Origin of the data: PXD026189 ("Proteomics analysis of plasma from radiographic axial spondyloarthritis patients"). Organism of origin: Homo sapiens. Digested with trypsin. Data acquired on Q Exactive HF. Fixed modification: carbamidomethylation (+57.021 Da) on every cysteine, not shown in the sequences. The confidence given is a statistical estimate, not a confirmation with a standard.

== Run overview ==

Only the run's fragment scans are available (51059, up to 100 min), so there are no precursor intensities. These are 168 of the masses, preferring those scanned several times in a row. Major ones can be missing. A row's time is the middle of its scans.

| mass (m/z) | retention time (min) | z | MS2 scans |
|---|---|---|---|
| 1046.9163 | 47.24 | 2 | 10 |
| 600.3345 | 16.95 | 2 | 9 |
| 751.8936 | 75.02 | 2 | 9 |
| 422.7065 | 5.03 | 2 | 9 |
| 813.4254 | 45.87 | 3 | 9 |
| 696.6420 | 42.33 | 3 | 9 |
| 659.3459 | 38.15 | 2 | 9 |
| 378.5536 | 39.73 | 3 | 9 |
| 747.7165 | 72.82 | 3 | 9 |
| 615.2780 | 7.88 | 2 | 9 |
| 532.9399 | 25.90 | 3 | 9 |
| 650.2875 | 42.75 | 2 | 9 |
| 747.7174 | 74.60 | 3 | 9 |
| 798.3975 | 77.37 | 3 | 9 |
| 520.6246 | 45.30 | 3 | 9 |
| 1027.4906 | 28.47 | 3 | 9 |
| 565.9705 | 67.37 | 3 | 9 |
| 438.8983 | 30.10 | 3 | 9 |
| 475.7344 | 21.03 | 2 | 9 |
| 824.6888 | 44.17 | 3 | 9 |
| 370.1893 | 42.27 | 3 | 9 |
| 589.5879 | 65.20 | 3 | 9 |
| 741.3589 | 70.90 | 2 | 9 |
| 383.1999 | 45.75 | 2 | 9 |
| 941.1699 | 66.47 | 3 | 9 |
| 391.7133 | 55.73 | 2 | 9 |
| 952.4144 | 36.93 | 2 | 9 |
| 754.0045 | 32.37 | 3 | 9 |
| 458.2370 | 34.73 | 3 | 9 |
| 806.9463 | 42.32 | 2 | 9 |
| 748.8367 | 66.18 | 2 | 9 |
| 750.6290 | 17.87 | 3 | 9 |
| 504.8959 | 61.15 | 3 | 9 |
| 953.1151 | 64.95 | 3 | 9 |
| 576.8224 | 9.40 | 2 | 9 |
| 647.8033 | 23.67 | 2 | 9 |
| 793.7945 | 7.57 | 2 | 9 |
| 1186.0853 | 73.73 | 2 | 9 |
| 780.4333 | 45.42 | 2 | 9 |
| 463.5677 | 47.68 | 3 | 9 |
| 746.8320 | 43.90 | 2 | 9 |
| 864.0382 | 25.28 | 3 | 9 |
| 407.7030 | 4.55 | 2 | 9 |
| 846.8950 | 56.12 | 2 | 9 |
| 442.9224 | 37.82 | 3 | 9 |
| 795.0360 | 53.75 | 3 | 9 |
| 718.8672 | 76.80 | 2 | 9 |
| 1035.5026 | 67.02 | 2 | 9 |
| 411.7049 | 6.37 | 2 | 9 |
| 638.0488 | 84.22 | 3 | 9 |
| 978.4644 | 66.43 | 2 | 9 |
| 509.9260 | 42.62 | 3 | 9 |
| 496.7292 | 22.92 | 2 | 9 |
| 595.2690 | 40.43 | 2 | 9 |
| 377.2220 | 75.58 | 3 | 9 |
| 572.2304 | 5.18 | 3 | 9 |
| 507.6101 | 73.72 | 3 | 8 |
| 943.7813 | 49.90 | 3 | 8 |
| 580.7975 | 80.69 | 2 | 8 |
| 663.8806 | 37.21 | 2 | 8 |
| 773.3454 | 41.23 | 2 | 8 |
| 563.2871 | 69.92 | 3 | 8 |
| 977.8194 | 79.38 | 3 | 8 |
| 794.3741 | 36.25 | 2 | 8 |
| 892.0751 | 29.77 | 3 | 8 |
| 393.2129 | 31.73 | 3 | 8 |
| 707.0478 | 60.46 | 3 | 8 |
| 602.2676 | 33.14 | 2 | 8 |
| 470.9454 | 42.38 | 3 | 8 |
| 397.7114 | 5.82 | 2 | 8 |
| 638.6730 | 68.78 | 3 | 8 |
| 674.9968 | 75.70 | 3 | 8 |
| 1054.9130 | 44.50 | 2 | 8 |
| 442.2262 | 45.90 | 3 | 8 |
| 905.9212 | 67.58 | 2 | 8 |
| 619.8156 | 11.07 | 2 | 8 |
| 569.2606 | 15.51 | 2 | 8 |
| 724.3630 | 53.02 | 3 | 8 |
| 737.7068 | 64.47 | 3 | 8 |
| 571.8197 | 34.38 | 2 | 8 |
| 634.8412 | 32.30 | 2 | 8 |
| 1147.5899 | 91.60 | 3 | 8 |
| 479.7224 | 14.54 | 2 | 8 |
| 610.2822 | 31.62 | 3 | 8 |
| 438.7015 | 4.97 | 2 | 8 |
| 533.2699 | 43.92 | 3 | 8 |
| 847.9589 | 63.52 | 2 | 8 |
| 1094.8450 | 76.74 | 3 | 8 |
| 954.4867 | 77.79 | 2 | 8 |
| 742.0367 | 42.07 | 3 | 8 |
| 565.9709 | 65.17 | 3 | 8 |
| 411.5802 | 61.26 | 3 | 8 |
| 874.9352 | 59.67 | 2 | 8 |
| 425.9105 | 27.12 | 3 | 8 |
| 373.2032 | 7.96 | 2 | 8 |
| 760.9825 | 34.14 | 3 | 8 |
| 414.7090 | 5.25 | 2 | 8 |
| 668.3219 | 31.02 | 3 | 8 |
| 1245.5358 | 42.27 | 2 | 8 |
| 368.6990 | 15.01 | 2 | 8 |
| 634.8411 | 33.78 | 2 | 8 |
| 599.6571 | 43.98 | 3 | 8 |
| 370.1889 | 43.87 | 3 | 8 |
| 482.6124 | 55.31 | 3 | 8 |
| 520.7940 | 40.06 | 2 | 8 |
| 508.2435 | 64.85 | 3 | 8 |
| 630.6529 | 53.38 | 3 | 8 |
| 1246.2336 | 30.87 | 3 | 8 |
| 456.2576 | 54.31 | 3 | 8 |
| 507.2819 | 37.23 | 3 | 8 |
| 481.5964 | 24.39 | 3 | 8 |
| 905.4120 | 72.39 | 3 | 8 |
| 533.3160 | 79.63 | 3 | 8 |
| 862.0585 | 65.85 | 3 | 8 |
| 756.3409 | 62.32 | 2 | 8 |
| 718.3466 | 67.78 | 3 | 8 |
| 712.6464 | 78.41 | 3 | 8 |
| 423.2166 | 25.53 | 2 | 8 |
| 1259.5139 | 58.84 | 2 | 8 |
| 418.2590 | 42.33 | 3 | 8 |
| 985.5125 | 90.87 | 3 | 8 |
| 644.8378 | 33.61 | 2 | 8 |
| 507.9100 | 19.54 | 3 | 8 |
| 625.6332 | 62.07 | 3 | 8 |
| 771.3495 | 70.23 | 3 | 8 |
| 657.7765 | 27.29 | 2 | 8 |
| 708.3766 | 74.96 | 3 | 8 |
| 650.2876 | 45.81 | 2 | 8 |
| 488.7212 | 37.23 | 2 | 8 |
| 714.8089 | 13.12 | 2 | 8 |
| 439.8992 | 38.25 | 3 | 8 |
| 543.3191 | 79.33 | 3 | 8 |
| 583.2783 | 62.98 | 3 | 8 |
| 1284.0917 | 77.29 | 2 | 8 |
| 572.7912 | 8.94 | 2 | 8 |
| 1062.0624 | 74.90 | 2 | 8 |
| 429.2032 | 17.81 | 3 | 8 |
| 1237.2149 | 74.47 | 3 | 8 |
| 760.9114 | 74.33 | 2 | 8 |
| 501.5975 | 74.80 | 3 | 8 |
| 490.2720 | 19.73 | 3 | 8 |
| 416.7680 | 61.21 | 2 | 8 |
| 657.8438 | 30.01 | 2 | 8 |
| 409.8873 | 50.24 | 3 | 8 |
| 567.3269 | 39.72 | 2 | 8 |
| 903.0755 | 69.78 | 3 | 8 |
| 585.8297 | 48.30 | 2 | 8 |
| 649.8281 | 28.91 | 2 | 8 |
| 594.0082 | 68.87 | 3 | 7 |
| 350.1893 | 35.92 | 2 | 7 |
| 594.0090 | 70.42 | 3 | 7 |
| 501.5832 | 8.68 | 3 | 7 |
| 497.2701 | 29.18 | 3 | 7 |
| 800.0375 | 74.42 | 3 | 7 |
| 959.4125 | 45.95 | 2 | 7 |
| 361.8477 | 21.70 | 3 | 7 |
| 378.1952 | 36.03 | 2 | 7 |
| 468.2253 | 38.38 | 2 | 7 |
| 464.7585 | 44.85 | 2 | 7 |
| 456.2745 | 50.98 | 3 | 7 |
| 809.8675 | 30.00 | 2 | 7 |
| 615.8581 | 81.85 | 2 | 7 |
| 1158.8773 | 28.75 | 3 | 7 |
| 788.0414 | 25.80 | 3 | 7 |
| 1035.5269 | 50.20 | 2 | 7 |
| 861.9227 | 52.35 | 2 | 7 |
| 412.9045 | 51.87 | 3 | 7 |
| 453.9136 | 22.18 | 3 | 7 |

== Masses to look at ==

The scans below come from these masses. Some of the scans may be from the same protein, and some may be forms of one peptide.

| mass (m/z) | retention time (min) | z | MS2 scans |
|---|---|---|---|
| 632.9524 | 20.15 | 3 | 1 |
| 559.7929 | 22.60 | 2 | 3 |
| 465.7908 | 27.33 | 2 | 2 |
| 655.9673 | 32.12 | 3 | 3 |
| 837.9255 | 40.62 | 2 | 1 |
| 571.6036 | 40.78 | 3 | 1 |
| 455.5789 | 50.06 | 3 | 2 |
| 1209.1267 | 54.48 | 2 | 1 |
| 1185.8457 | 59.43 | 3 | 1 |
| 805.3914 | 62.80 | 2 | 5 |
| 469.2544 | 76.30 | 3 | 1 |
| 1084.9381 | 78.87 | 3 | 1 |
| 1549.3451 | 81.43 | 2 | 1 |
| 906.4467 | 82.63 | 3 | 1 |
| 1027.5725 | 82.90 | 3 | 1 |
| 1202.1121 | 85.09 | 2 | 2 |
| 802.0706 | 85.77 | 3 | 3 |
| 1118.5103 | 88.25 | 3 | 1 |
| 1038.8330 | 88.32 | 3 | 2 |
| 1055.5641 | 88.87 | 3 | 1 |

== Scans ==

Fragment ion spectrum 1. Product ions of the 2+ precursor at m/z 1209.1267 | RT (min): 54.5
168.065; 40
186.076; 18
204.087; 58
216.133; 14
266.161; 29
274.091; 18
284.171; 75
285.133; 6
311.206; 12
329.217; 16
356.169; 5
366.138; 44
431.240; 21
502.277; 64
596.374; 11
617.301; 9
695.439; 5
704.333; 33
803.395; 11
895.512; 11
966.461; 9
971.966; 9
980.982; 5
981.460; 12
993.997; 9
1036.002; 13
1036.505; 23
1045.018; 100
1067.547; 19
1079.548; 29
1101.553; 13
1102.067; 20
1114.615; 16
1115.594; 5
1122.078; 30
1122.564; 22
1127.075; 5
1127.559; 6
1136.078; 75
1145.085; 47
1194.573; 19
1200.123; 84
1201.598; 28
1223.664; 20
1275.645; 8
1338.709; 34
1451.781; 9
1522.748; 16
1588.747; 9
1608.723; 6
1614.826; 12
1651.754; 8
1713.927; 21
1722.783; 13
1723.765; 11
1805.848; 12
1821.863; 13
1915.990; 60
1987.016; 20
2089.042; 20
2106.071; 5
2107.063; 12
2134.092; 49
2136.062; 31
Plausible peptides:
#1 SKLPGIVAEGRDDLYVSDAFHK (prob. 0.99)
From: Antithrombin-III (SERPINC1, P01008)
Interpreted peaks:
b2+: 216.133
y2-H2O+: 266.161
y2+: 284.171
int FH: 285.133
b3-H2O+: 311.206
b3+: 329.217
int AFH: 356.169
y3+: 431.240
y4+: 502.277
b6+: 596.374
y5+: 617.301
b7+: 695.439
y6+: 704.333
y7+: 803.395
b9+: 895.512
y8+: 966.461
b19++: 993.997
y19-H2O++: 1036.002
y19-NH3++: 1036.505
y19++: 1045.018
b20++: 1067.547
y9+: 1079.548
y20++: 1101.553
b21-H2O++: 1127.075
b21-NH3++: 1127.559
b21++: 1136.078
y10+: 1194.573
precursor-H2O++: 1200.123
b12+: 1223.664
b13+: 1338.709
b14+: 1451.781
y13+: 1522.748
b15+: 1614.826
y14+: 1651.754
b16+: 1713.927
y15+: 1722.783
y16+: 1821.863
b18+: 1915.990
b19+: 1987.016
y19+: 2089.042
a20+: 2106.071
a20+ M+1: 2107.063
b20+: 2134.092

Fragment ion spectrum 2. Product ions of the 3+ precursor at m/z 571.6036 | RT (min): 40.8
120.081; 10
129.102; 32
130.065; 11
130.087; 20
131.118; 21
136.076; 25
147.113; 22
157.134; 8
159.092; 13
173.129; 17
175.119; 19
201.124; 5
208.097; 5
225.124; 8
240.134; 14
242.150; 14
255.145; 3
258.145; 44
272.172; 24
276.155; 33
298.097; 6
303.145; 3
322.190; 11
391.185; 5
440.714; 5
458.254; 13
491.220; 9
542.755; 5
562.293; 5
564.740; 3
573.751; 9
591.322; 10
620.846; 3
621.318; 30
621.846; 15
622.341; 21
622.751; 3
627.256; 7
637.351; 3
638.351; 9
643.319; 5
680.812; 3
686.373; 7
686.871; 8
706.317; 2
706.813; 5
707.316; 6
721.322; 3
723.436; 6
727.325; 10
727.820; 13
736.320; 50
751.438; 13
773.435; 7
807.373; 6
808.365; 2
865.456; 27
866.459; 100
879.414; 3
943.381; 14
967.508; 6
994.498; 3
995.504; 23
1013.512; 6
Plausible peptides: unassigned

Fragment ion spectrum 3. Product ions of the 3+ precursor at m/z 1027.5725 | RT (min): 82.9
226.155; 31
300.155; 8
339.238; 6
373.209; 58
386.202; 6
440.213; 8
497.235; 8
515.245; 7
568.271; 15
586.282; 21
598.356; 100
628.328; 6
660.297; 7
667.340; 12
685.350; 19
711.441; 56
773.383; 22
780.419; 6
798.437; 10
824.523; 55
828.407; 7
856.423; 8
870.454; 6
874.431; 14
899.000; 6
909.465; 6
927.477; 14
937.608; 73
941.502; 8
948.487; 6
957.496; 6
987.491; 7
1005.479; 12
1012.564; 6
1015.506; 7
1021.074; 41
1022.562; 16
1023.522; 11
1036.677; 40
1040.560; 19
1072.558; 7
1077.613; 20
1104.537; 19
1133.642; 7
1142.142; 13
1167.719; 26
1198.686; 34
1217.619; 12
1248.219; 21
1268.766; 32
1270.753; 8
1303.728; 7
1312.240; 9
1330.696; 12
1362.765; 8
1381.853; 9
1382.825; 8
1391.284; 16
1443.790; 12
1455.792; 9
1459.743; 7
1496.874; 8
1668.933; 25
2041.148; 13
Plausible peptides:
#1 VAEGTQVLELPFKGDDITMVLILPKPEK (prob. 0.99)
From: Antithrombin-III (SERPINC1, P01008)
Interpreted peaks:
int PK: 226.155
b3+: 300.155
int LPK: 339.238
y3+: 373.209
int GTQV: 386.202
b5-H2O+: 440.213
b6-H2O+: 568.271
b6+: 586.282
y5+: 598.356
int PFKGDD: 660.297
b7-H2O+: 667.340
b7+: 685.350
y6+: 711.441
b8-H2O+: 780.419
b8+: 798.437
y7+: 824.523
b9-H2O+: 909.465
b9+: 927.477
y8+: 937.608
b18-H2O++: 948.487
b18++: 957.496
y18-NH3++: 1012.564
y18++: 1021.074
b10-H2O+: 1022.562
y9+: 1036.677
b10+: 1040.560
b20++: 1072.558
y19++: 1077.613
y20++: 1142.142
y10+: 1167.719
y21++: 1198.686
y22++: 1248.219
y11+: 1268.766
y23-NH3++: 1303.728
y23++: 1312.240
y24++: 1362.765
y12+: 1381.853
y25++: 1391.284
y26++: 1455.792
y13+: 1496.874
y15+: 1668.933
y18+: 2041.148

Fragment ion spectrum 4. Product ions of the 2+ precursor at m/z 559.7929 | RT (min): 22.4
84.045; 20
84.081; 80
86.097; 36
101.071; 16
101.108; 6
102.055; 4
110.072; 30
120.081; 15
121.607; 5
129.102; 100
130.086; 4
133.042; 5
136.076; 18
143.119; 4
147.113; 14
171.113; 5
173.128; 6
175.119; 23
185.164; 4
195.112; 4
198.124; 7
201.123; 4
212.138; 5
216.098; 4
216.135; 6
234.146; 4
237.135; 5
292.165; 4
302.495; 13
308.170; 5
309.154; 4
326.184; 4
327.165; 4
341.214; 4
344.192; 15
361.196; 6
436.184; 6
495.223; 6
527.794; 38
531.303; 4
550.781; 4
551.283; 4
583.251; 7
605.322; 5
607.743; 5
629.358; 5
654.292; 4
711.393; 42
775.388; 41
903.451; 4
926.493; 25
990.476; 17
Plausible peptides:
#1 KSQPM(+15.99)GLWR (prob. 0.99)
From: Zinc-alpha-2-glycoprotein (AZGP1, P25311)
Interpreted peaks:
immonium Q-NH3: 84.045
immonium K-NH3: 84.081
immonium L/I: 86.097
immonium Q: 101.071
a1+: 101.108
y1+: 175.119
b2-H2O+: 198.124
b2+: 216.135
b3-H2O+: 326.184
b3-NH3+: 327.165
b3+: 344.192
y2+: 361.196
precursor-CH4SO++: 527.794
y4+: 531.303
precursor-H2O++: 550.781
precursor-NH3++: 551.283
y6-CH4SO+: 711.393
y6+: 775.388
y7+: 903.451
y8+: 990.476

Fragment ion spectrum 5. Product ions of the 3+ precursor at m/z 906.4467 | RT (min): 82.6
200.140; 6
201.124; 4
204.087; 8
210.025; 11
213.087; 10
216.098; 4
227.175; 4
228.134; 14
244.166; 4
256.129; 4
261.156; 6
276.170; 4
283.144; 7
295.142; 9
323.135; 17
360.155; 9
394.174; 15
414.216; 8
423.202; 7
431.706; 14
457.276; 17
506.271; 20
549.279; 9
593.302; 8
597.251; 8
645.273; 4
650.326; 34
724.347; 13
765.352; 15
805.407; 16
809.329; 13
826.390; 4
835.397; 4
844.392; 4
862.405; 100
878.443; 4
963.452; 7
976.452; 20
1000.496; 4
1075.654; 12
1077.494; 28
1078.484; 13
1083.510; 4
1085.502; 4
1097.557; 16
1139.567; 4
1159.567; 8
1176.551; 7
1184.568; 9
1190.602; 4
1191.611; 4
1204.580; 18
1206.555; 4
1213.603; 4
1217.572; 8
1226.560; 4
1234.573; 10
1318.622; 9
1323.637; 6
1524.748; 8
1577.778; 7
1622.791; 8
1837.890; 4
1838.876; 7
Plausible peptides:
#1 FFQVGLVSWGLYNPCLGSADKNSR picked at isotope +2 (prob. 0.65)
#2 FFQVGLVSWGLYN(+0.98)PCLGSADKNSR picked at isotope +1 (prob. 0.05)
Deamidation and a 13C precursor both add about 1 Da.
From: Complement C2 (C2, P06681), if the peptide is right
Interpreted peaks, assuming the first:
b2+: 295.142
b3+: 423.202
y15++: 826.390
y20++: 1097.557
y11+: 1204.580
y12+: 1318.622
y16+: 1837.890

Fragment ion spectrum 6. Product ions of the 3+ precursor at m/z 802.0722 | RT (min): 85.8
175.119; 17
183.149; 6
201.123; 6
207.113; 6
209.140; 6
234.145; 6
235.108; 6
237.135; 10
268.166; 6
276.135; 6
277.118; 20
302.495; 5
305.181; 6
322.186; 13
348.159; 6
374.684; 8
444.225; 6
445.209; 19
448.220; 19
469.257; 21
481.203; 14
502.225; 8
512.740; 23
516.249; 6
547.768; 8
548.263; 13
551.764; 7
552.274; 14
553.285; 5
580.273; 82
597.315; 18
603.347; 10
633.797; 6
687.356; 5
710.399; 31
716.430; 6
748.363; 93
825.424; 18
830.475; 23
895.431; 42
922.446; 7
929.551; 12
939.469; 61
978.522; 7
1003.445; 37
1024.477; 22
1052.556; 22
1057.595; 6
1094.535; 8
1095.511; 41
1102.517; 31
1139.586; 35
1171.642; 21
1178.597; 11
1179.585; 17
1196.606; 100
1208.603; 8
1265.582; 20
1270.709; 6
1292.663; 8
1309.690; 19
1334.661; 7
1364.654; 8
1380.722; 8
Plausible peptides:
#1 HVEDVPAFQ(+0.98)ALGSLNDLQFFR (prob. 0.99)
From: Zinc-alpha-2-glycoprotein (AZGP1, P25311)
Interpreted peaks:
y1+: 175.119
int SL: 201.123
a2+: 209.140
b2+: 237.135
int VPA: 268.166
int QF: 276.135
int FQ(+0.98): 277.118
y2+: 322.186
b7++: 374.684
int PAFQ(+0.98): 445.209
b8++: 448.220
y3+: 469.257
b4+: 481.203
b9++: 512.740
int PAFQ(+0.98)A: 516.249
b10++: 548.263
a5+: 552.274
b5+: 580.273
y4+: 597.315
y5+: 710.399
b7+: 748.363
y6+: 825.424
b8+: 895.431
y7-NH3+: 922.446
y7+: 939.469
b9+: 1024.477
y8+: 1052.556
b10+: 1095.511
y9+: 1139.586
y10-H2O+: 1178.597
y10-NH3+: 1179.585
y10+: 1196.606
b11+: 1208.603
y11-NH3+: 1292.663
y11+: 1309.690
y12+: 1380.722

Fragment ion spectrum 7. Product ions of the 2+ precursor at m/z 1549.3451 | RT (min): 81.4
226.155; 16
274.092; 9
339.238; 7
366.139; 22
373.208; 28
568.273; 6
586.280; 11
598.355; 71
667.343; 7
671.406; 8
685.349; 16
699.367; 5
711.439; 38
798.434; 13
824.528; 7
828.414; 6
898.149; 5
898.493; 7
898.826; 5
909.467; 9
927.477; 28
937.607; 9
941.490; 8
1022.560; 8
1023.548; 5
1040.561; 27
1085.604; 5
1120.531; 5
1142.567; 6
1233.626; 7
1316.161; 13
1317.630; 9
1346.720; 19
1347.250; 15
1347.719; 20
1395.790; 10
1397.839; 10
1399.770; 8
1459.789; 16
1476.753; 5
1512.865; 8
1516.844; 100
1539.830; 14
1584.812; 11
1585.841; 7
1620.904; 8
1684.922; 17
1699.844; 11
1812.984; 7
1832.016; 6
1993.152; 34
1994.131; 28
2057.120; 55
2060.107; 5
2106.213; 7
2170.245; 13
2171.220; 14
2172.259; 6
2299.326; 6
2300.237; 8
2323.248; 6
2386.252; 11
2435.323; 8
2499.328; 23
Plausible peptides:
#1 VAEGTQVLELPFKGDDITM(+15.99)VLILPKPEK picked at isotope +1 (prob. 0.99)
From: Antithrombin-III (SERPINC1, P01008)
Interpreted peaks:
int PK: 226.155
int LPK: 339.238
y3+: 373.208
b6-H2O+: 568.273
b6+: 586.280
y5+: 598.355
b7-H2O+: 667.343
b7+: 685.349
y6+: 711.439
b8+: 798.434
y7+: 824.528
y16-NH3++: 898.493
b9-H2O+: 909.467
b9+: 927.477
y8+: 937.607
b10-H2O+: 1022.560
b10+: 1040.561
y19++: 1085.604
y12+: 1397.839
y13+: 1512.865
precursor-CH4SO++: 1516.844
precursor-H2O++: 1539.830
b15+: 1584.812
y15+: 1684.922
b16+: 1699.844
y18+: 2057.120
y19-CH4SO+: 2106.213
b22+: 2386.252
b23-CH4SO+: 2435.323
b23+: 2499.328

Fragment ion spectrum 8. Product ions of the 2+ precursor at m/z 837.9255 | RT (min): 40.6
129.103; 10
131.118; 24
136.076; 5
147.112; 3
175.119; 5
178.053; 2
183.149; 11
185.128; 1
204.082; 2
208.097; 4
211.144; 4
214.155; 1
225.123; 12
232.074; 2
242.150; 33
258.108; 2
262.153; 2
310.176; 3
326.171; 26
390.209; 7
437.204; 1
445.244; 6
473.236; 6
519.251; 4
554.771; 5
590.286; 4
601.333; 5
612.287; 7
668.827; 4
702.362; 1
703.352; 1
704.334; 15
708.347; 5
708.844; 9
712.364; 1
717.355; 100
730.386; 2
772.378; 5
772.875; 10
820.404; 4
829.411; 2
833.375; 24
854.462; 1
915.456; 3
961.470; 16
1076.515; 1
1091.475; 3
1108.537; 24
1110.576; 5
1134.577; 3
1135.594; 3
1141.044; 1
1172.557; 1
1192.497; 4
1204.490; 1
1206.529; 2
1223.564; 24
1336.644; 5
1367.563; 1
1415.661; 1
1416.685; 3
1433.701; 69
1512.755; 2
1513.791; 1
Plausible peptides:
#1 LQPLDFKENAEQSR (prob. 0.99)
From: Antithrombin-III (SERPINC1, P01008)
Interpreted peaks:
y1+: 175.119
int PL-CO: 183.149
int PL: 211.144
a2+: 214.155
b2-NH3+: 225.123
b2+: 242.150
int EQ: 258.108
y2+: 262.153
int PLD: 326.171
y3+: 390.209
int PLDF: 473.236
y4+: 519.251
y9++: 554.771
y5+: 590.286
int PLDFK: 601.333
y10++: 612.287
y11++: 668.827
y6+: 704.334
y12-H2O++: 708.347
y12-NH3++: 708.844
y12++: 717.355
y13-H2O++: 772.378
y13-NH3++: 772.875
precursor-NH3++: 829.411
y7+: 833.375
y8+: 961.470
y9+: 1108.537
y10-NH3+: 1206.529
y10+: 1223.564
y11+: 1336.644
y12-NH3+: 1416.685
y12+: 1433.701

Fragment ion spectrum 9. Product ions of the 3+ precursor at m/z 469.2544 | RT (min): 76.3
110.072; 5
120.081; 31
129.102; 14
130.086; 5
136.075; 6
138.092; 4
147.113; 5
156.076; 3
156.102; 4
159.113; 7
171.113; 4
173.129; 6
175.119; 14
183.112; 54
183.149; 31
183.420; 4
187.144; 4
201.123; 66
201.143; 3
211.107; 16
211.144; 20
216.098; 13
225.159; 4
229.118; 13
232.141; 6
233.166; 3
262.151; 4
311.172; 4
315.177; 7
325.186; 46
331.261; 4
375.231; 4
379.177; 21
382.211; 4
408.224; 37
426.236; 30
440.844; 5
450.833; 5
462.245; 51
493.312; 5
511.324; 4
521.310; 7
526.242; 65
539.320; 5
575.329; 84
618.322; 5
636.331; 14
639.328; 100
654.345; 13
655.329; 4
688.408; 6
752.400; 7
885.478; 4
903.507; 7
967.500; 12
Plausible peptides:
#1 EVPLNTIIFM(+15.99)GR (prob. 0.99)
From: Antithrombin-III (SERPINC1, P01008)
Interpreted peaks:
immonium F: 120.081
y1+: 175.119
int PL-CO: 183.149
a2+: 201.123
b2-H2O+: 211.107
int PL: 211.144
int NT: 216.098
b2+: 229.118
y2+: 232.141
y3-CH4SO+: 315.177
int PLN: 325.186
y3+: 379.177
int PLNT: 426.236
y4-CH4SO+: 462.245
y4+: 526.242
int PLNTI: 539.320
y5-CH4SO+: 575.329
b6-H2O+: 636.331
y5+: 639.328
b6+: 654.345
y8-CH4SO+: 903.507
y8+: 967.500

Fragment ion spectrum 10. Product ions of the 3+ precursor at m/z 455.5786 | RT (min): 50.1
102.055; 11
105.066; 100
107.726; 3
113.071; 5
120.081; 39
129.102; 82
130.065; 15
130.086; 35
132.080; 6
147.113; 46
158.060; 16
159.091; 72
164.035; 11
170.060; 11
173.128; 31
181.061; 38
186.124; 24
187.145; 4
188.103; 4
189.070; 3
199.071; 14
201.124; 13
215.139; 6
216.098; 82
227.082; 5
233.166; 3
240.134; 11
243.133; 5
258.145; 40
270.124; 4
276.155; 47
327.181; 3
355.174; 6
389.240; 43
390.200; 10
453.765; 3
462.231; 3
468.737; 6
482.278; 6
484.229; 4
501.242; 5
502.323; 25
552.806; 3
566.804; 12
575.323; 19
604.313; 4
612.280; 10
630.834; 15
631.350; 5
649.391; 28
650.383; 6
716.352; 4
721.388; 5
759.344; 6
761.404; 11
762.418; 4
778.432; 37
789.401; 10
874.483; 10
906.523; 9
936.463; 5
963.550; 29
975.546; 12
Plausible peptides:
#1 SQWGKEFLIEK (prob. 0.99)
From: Complement C2 (C2, P06681)
Interpreted peaks:
immonium E: 102.055
immonium F: 120.081
y1-H2O+: 129.102
y1-NH3+: 130.086
y1+: 147.113
immonium W: 159.091
int GK: 186.124
a2+: 188.103
b2-NH3+: 199.071
int IE-CO: 215.139
b2+: 216.098
int IE: 243.133
y2-H2O+: 258.145
y2+: 276.155
y3+: 389.240
int EFL: 390.200
y7++: 453.765
int GKEF: 462.231
y8++: 482.278
int WGKE: 501.242
y4+: 502.323
y9-NH3++: 566.804
y9++: 575.323
y10-NH3++: 630.834
y5+: 649.391
y6-NH3+: 761.404
y6+: 778.432
y7+: 906.523
y8+: 963.550

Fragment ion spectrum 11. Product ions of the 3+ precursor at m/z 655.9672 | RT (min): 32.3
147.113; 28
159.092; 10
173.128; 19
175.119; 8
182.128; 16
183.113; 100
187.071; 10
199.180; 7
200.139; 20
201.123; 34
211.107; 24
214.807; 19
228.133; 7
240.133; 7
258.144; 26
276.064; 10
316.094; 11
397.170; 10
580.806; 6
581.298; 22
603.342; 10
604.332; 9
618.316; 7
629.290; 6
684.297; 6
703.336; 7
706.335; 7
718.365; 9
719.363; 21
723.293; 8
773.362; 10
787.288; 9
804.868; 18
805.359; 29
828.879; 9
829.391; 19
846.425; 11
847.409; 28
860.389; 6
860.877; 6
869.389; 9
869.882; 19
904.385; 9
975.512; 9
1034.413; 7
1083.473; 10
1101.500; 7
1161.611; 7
Plausible peptides:
#1 QVEGM(+15.99)EDWKQDSQLQ(+0.98)K (prob. 0.40)
#2 QVEGM(+15.99)EDWKQDSQ(+0.98)LQK (prob. 0.30)
#3 QVEGM(+15.99)EDWKQ(+0.98)DSQLQK (prob. 0.25)
The fragments leave the site open.
From: Zinc-alpha-2-glycoprotein (AZGP1, P25311)
Interpreted peaks, assuming the first:
y1+: 147.113
immonium W: 159.092
a2+: 200.139
b2-NH3+: 211.107
b2+: 228.133
y2-H2O+: 258.144
b4-NH3+: 397.170
y9++: 581.298
y5+: 604.332
y11++: 703.336
y6+: 719.363
y13-CH4SO++: 773.362
b7-H2O+: 787.288
y13++: 805.359
y7-H2O+: 829.391
y7+: 847.409
y14-H2O++: 860.877
y14++: 869.882
y8+: 975.512

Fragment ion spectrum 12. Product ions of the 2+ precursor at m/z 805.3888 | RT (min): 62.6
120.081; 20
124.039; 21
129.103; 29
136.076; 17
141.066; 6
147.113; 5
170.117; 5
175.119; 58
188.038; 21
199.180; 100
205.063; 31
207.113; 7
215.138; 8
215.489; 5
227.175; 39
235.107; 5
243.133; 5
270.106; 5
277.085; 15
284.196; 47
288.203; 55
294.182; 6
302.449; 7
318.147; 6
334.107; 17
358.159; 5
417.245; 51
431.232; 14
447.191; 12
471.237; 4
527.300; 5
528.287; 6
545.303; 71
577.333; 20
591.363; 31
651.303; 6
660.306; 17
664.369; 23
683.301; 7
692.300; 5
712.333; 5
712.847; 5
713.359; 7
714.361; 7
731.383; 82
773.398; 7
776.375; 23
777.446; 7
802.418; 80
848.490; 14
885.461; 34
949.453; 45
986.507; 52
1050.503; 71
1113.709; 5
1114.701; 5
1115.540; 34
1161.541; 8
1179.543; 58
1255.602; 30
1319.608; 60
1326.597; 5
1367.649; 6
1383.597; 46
Plausible peptides:
#1 LLGM(+15.99)ETM(+15.99)AWQEIR (prob. 0.99)
From: Complement C2 (C2, P06681)
Interpreted peaks:
y1+: 175.119
a2+: 199.180
int GM(+15.99): 205.063
b2+: 227.175
int M(+15.99)E: 277.085
b3+: 284.196
y2+: 288.203
int LGM(+15.99): 318.147
int GM(+15.99)E: 334.107
y3+: 417.245
b4+: 431.232
int LGM(+15.99)E: 447.191
y4+: 545.303
y11-CH4SO++: 660.306
y11-H2O++: 683.301
y11++: 692.300
y5-NH3+: 714.361
y5+: 731.383
y6+: 802.418
y7-CH4SO+: 885.461
y7+: 949.453
y8-CH4SO+: 986.507
y8+: 1050.503
y9-CH4SO+: 1115.540
y9-H2O+: 1161.541
y9+: 1179.543
y11-CH4SO+: 1319.608
y11+: 1383.597
Another precursor seems to contribute: LEDM(+15.99)EQALSPSVFK, 2+, precursor 805.39. Ions: y1+ 147.113, b2+ 243.133, y2+ 294.182, b3+ 358.159, y5+ 577.333, y6+ 664.369, y7+ 777.446, y8+ 848.490, y12+ 1367.649

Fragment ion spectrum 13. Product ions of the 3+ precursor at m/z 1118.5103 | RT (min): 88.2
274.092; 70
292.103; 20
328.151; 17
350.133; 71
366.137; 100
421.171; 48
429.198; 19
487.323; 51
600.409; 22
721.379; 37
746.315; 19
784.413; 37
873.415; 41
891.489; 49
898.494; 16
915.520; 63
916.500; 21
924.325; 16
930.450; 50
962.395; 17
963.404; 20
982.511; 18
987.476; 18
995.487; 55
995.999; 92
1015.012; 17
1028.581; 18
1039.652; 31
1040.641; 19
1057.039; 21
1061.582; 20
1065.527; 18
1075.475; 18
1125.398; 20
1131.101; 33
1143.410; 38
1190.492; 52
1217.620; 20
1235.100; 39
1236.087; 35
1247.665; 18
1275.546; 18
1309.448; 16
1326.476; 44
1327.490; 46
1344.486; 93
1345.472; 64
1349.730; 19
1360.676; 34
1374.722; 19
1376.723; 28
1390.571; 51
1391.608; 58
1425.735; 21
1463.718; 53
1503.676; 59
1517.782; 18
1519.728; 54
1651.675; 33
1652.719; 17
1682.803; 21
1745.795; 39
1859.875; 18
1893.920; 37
Plausible peptides: no confident match

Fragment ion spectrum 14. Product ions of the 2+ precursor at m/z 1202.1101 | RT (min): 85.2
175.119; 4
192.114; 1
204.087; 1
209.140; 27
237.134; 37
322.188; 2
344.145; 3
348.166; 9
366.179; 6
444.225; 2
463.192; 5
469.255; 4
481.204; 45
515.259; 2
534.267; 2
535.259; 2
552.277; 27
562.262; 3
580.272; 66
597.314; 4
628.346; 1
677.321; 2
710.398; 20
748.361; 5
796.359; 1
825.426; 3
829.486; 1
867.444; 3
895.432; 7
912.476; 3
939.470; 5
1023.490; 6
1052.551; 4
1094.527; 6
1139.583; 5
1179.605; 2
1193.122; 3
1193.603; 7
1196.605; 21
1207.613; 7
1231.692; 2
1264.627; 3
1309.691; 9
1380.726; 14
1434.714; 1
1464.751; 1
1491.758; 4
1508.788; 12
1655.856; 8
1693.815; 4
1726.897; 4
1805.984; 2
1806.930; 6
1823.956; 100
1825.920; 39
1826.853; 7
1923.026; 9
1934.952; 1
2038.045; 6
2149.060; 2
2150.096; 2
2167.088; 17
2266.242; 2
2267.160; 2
Against scan 6, this peptide measures about 0.99 Da lighter. Shared peaks include that scan's y5+, y6+, y7+, y8+, y9+, y10+, y11+ and y12+. Shifted by that mass: that scan's b9+ to 1023.490, b10+ to 1094.527, b11+ to 1207.613.
Plausible peptides:
#1 HVEDVPAFQALGSLNDLQFFR (prob. 0.99)
From: Zinc-alpha-2-glycoprotein (AZGP1, P25311)
Interpreted peaks:
y1+: 175.119
a2+: 209.140
b2+: 237.134
y2+: 322.188
int VED: 344.145
b3-H2O+: 348.166
b3+: 366.179
int PAFQ: 444.225
b4-H2O+: 463.192
y3+: 469.255
b4+: 481.204
int PAFQA: 515.259
a5+: 552.277
b5-H2O+: 562.262
b5+: 580.272
y4+: 597.314
int PAFQAL: 628.346
b6+: 677.321
y5+: 710.398
b7+: 748.361
y6+: 825.426
b8+: 895.432
y16++: 912.476
y7+: 939.470
b9+: 1023.490
y8+: 1052.551
b10+: 1094.527
y9+: 1139.583
precursor-NH3++: 1193.603
y10+: 1196.605
b11+: 1207.613
b12+: 1264.627
y11+: 1309.691
y12+: 1380.726
b14+: 1464.751
y13-NH3+: 1491.758
y13+: 1508.788
y14+: 1655.856
b16+: 1693.815
y15+: 1726.897
y16+: 1823.956
y17+: 1923.026
b18+: 1934.952
y18+: 2038.045
y19-H2O+: 2149.060
y19+: 2167.088

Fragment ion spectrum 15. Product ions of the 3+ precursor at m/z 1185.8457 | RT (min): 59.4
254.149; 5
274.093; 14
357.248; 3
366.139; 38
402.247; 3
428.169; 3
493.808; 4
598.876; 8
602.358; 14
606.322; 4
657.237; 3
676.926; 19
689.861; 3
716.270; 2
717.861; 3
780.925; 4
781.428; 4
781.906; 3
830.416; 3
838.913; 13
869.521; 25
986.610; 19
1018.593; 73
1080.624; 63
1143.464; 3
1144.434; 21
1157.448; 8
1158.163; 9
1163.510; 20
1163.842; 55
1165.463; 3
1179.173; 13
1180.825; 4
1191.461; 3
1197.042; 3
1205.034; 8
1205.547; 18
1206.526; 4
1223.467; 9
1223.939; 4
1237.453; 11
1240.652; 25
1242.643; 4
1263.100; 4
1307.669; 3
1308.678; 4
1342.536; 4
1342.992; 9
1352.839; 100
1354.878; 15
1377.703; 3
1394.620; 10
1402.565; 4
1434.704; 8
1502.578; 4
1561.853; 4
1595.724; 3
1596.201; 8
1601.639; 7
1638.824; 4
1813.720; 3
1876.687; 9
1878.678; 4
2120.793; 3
Plausible peptides:
#1 QCRPN(+0.98)GMWDGETAVCDN(+0.98)GAGHCPNPGISLGAVR (prob. 0.40)
#2 QCRPN(+0.98)GMWDGETAVCDNGAGHCPNPGISLGAVR picked at isotope +1 (prob. 0.20)
#3 Q(+0.98)CRPN(+0.98)GMWDGETAVCDNGAGHCPNPGISLGAVR (prob. 0.05)
From: Complement C2 (C2, P06681), if the peptide is right
Interpreted peaks, assuming the first:
y4+: 402.247
b3-NH3+: 428.169
y6+: 602.358
y14++: 717.861
y16++: 781.906
y17-H2O++: 830.416
y9+: 869.521
y11+: 1080.624
y24-NH3++: 1197.042
y24++: 1205.547
y12+: 1240.652
y13+: 1377.703
y14+: 1434.704

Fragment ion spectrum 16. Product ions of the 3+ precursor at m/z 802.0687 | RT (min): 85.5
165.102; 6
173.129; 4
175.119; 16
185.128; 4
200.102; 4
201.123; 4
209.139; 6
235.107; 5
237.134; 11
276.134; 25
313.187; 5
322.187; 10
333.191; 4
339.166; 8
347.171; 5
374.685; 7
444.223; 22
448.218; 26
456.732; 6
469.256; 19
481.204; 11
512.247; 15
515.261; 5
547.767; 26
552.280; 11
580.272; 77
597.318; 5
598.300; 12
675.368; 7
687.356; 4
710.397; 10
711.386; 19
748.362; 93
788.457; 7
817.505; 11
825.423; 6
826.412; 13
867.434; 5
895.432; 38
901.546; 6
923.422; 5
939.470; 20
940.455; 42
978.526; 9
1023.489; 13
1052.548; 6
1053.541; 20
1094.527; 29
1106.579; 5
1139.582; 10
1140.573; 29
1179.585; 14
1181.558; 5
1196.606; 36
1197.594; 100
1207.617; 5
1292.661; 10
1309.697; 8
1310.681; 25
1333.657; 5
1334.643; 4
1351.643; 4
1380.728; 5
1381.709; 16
Same precursor as scan 6 and at about the same time. A modification may sit on another residue here, which would move the fragments between the two sites. The peaks in common include that scan's b5+, b7+, b7++, b8+, b8++, y1+, y2+ and y3+.
Plausible peptides:
#1 HVEDVPAFQALGSLNDLQ(+0.98)FFR (prob. 0.90)
From: Zinc-alpha-2-glycoprotein (AZGP1, P25311)
Interpreted peaks:
int SL-CO: 173.129
y1+: 175.119
int AL: 185.128
int QA: 200.102
int SL: 201.123
a2+: 209.139
b2+: 237.134
int FQ: 276.134
int QAL: 313.187
y2+: 322.187
b6++: 339.166
int AFQ: 347.171
b7++: 374.685
int PAFQ: 444.223
b8++: 448.218
y3+: 469.256
b4+: 481.204
b9++: 512.247
int PAFQA: 515.261
b10++: 547.767
a5+: 552.280
b5+: 580.272
y4+: 598.300
y5+: 711.386
b7+: 748.362
y6+: 826.412
a8+: 867.434
b8+: 895.432
y7-NH3+: 923.422
y7+: 940.455
b9+: 1023.489
y8+: 1053.541
b10+: 1094.527
y9+: 1140.573
y10-H2O+: 1179.585
y10+: 1197.594
b11+: 1207.617
y11-H2O+: 1292.661
y11+: 1310.681
b13-H2O+: 1333.657
b13-NH3+: 1334.643
y12+: 1381.709

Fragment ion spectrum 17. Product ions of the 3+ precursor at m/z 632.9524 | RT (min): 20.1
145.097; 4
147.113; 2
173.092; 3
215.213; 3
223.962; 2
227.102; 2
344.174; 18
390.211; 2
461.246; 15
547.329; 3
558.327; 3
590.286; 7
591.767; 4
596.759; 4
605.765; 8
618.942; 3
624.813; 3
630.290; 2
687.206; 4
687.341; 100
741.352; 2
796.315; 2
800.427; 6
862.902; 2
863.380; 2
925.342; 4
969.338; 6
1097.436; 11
Plausible peptides:
#1 ATEDEGSEQKIPEATNR with a sodium ion in place of a proton (+21.982 Da) (unlocalised) (prob. 0.40)
From: Antithrombin-III (SERPINC1, P01008), if the peptide is right
Interpreted peaks:
a2+: 145.097
b2+: 173.092
int PE: 227.102
y6++: 344.174
y3+: 390.211
y4+: 461.246
y5+: 590.286
b11-H2O++: 596.759
b11++: 605.765
y6+: 687.341
y7+: 800.427
b9+: 969.338
b10+: 1097.436

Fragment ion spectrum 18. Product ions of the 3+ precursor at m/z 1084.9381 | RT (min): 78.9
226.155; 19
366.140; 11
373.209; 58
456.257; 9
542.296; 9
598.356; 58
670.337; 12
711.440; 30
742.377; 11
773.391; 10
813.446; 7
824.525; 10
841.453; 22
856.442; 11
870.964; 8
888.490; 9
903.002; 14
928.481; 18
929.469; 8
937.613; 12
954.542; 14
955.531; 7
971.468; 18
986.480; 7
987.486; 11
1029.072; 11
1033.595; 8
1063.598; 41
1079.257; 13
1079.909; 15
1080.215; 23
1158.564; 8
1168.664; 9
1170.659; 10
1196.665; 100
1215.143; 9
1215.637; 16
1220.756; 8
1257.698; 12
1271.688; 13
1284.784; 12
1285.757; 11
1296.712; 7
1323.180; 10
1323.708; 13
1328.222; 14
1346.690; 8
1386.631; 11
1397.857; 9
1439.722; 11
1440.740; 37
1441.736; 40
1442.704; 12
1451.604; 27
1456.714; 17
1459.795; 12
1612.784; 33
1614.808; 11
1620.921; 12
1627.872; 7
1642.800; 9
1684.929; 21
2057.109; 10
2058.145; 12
Compared with scan 3, the neutral mass is about 172.10 Da heavier. Recurring here: that scan's y3+, y5+, y6+, y7+ and y8+.
Plausible peptides:
#1 RVAEGTQVLELPFKGDDITM(+15.99)VLILPKPEK (prob. 0.99)
From: Antithrombin-III (SERPINC1, P01008)
Interpreted peaks:
int PK: 226.155
y3+: 373.209
b4+: 456.257
b10++: 542.296
y5+: 598.356
y6+: 711.440
b7+: 742.377
b15++: 813.446
y7+: 824.525
b8+: 841.453
b16++: 870.964
b17++: 928.481
y8+: 937.613
b9+: 954.542
y18++: 1029.072
precursor-CH4SO+++: 1063.598
precursor-NH3+++: 1079.257
a11+: 1168.664
b11+: 1196.665
b22++: 1215.143
b22++ M+1: 1215.637
y11-CH4SO+: 1220.756
b23++: 1271.688
y11+: 1284.784
b24++: 1328.222
y12+: 1397.857
y15-CH4SO+: 1620.921
y14+: 1627.872
y15+: 1684.929
y18+: 2057.109

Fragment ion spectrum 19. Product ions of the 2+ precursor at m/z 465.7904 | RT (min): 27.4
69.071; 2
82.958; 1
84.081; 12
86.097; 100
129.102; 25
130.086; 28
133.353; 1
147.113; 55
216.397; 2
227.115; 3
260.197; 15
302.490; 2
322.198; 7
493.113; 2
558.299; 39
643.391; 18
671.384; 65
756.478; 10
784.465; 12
Plausible peptides:
#1 SRLSNLIK (prob. 0.70)
Interpreted peaks:
immonium K-NH3: 84.081
immonium L/I: 86.097
y1-H2O+: 129.102
y1-NH3+: 130.086
y1+: 147.113
b2-NH3+: 227.115
y2+: 260.197
b5+: 558.299
a6+: 643.391
b6+: 671.384
b7+: 784.465

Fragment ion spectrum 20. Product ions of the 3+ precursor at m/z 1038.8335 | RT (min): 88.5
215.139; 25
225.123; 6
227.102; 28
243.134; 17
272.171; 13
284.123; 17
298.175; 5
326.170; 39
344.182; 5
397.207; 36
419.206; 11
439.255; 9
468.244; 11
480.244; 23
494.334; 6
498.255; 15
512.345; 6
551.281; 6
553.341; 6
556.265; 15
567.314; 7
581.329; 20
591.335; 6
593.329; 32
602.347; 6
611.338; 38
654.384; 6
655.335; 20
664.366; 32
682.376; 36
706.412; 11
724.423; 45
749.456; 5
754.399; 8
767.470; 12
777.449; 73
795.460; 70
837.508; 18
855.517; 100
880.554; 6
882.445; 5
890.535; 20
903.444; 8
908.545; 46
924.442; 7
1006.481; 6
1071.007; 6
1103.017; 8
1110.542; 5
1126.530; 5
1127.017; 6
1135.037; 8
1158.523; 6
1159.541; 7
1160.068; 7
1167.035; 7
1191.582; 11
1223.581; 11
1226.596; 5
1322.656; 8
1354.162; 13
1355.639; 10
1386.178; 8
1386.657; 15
Plausible peptides:
#1 ELTPEVLQEWLDELEEM(+31.99)MLVVHM(+15.99)PR (prob. 0.15)
#2 ELTPEVLQEWLDELEEMM(+31.99)LVVHM(+15.99)PR (prob. 0.15)
#3 ELTPEVLQEW(+31.99)LDELEEMMLVVHM(+15.99)PR (prob. 0.05)
The fragments leave the site open.
From: Antithrombin-III (SERPINC1, P01008), if the peptide is right
Interpreted peaks, assuming the first:
a2+: 215.139
b2-H2O+: 225.123
b2+: 243.134
y2+: 272.171
b3-H2O+: 326.170
b3+: 344.182
y3+: 419.206
y4+: 556.265
y5-CH4SO+: 591.335
y5+: 655.335
y6+: 754.399
y22+++: 924.442
y17-CH4SO++: 1071.007
y17++: 1103.017
y18-CH4SO++: 1135.037
y18-NH3++: 1158.523
y18++: 1167.035
y19-CH4SO++: 1191.582
y19++: 1223.581
y10-CH4SO+: 1226.596
y22-CH4SO++: 1354.162
y11-CH4SO+: 1355.639
y22++: 1386.178

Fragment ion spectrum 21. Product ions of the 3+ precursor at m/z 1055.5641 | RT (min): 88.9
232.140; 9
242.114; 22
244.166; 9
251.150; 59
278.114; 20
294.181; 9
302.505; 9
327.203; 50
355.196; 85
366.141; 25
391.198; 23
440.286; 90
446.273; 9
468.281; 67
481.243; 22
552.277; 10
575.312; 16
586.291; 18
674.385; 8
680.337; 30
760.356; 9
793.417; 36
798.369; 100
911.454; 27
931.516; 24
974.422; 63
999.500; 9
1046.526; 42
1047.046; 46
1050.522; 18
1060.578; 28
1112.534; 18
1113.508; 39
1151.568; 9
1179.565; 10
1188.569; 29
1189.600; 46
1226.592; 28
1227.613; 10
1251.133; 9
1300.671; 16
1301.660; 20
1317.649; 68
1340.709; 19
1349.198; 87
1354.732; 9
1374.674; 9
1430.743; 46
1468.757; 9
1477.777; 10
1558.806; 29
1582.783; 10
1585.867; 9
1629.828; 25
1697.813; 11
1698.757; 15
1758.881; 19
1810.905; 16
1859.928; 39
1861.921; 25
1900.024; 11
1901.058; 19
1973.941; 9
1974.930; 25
Plausible peptides:
#1 LPSGLPVSLLTLYLDNNKISN(+0.98)IPDEYFK (prob. 0.95)
From: Lumican (LUM, P51884)
Interpreted peaks:
int PSG: 242.114
y2+: 294.181
a4+: 327.203
b4+: 355.196
a5+: 440.286
b5+: 468.281
y4+: 586.291
y6+: 798.369
y7+: 911.454
y9+: 1113.508
y10+: 1226.592
y21++: 1251.133
y22++: 1300.671
y23-NH3++: 1340.709
y23++: 1349.198
b25++: 1354.732
y12+: 1468.757
y26++: 1477.777
y13+: 1582.783
y14+: 1697.813
y15+: 1810.905
y16+: 1973.941

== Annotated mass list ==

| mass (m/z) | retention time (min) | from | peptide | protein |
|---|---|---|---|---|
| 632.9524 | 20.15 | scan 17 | ATEDEGSEQKIPEATNR, carrying a sodium ion in place of a proton (+21.982 Da) at an undetermined site (only a guess) | SERPINC1, if the peptide is right |
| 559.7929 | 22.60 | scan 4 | KSQPM(+15.99)GLWR | AZGP1 |
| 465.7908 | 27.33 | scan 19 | SRLSNLIK (uncertain) | - |
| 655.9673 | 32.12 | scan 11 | QVEGM(+15.99)EDWKQDSQLQ(+0.98)K (site uncertain) | AZGP1 |
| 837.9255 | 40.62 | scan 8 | LQPLDFKENAEQSR | SERPINC1 |
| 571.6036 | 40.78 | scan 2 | not assigned | - |
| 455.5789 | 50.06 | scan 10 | SQWGKEFLIEK | C2 |
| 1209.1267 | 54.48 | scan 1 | SKLPGIVAEGRDDLYVSDAFHK | SERPINC1 |
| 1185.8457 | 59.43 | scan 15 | QCRPN(+0.98)GMWDGETAVCDN(+0.98)GAGHCPNPGISLGAVR (only a guess) | C2, if the peptide is right |
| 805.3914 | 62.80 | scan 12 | LLGM(+15.99)ETM(+15.99)AWQEIR | C2 |
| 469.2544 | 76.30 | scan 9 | EVPLNTIIFM(+15.99)GR | SERPINC1 |
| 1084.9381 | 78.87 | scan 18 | RVAEGTQVLELPFKGDDITM(+15.99)VLILPKPEK | SERPINC1 |
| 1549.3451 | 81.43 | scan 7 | VAEGTQVLELPFKGDDITM(+15.99)VLILPKPEK picked at isotope +1 | SERPINC1 |
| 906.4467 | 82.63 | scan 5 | FFQVGLVSWGLYNPCLGSADKNSR picked at isotope +2 (uncertain) | C2, if the peptide is right |
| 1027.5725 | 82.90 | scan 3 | VAEGTQVLELPFKGDDITMVLILPKPEK | SERPINC1 |
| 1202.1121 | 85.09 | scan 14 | HVEDVPAFQALGSLNDLQFFR | AZGP1 |
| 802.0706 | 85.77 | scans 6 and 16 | HVEDVPAFQ(+0.98)ALGSLNDLQFFR | AZGP1 |
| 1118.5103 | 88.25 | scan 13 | not assigned | - |
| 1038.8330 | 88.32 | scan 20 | ELTPEVLQEWLDELEEM(+31.99)MLVVHM(+15.99)PR (only a guess) | SERPINC1, if the peptide is right |
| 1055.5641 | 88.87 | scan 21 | LPSGLPVSLLTLYLDNNKISN(+0.98)IPDEYFK | LUM |

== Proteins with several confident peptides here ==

- Scans 1, 3, 7, 8, 9 and 18: 5 peptides of Antithrombin-III (SERPINC1, P01008). These scans cover residues 202-215, 294-322, 381-402 and 446-457 of its 464 residues. Scans 17 and 20 may belong here too.
- Scans 4, 6, 11, 14 and 16: 3 peptides of Zinc-alpha-2-glycoprotein (AZGP1, P25311). These scans cover residues 40-60 and 67-91 of its 298 residues.
- Scans 10 and 12: 2 peptides of Complement C2 (C2, P06681). These scans cover residues 356-368 and 527-537 of its 752 residues. Scans 5 and 15 may belong here too.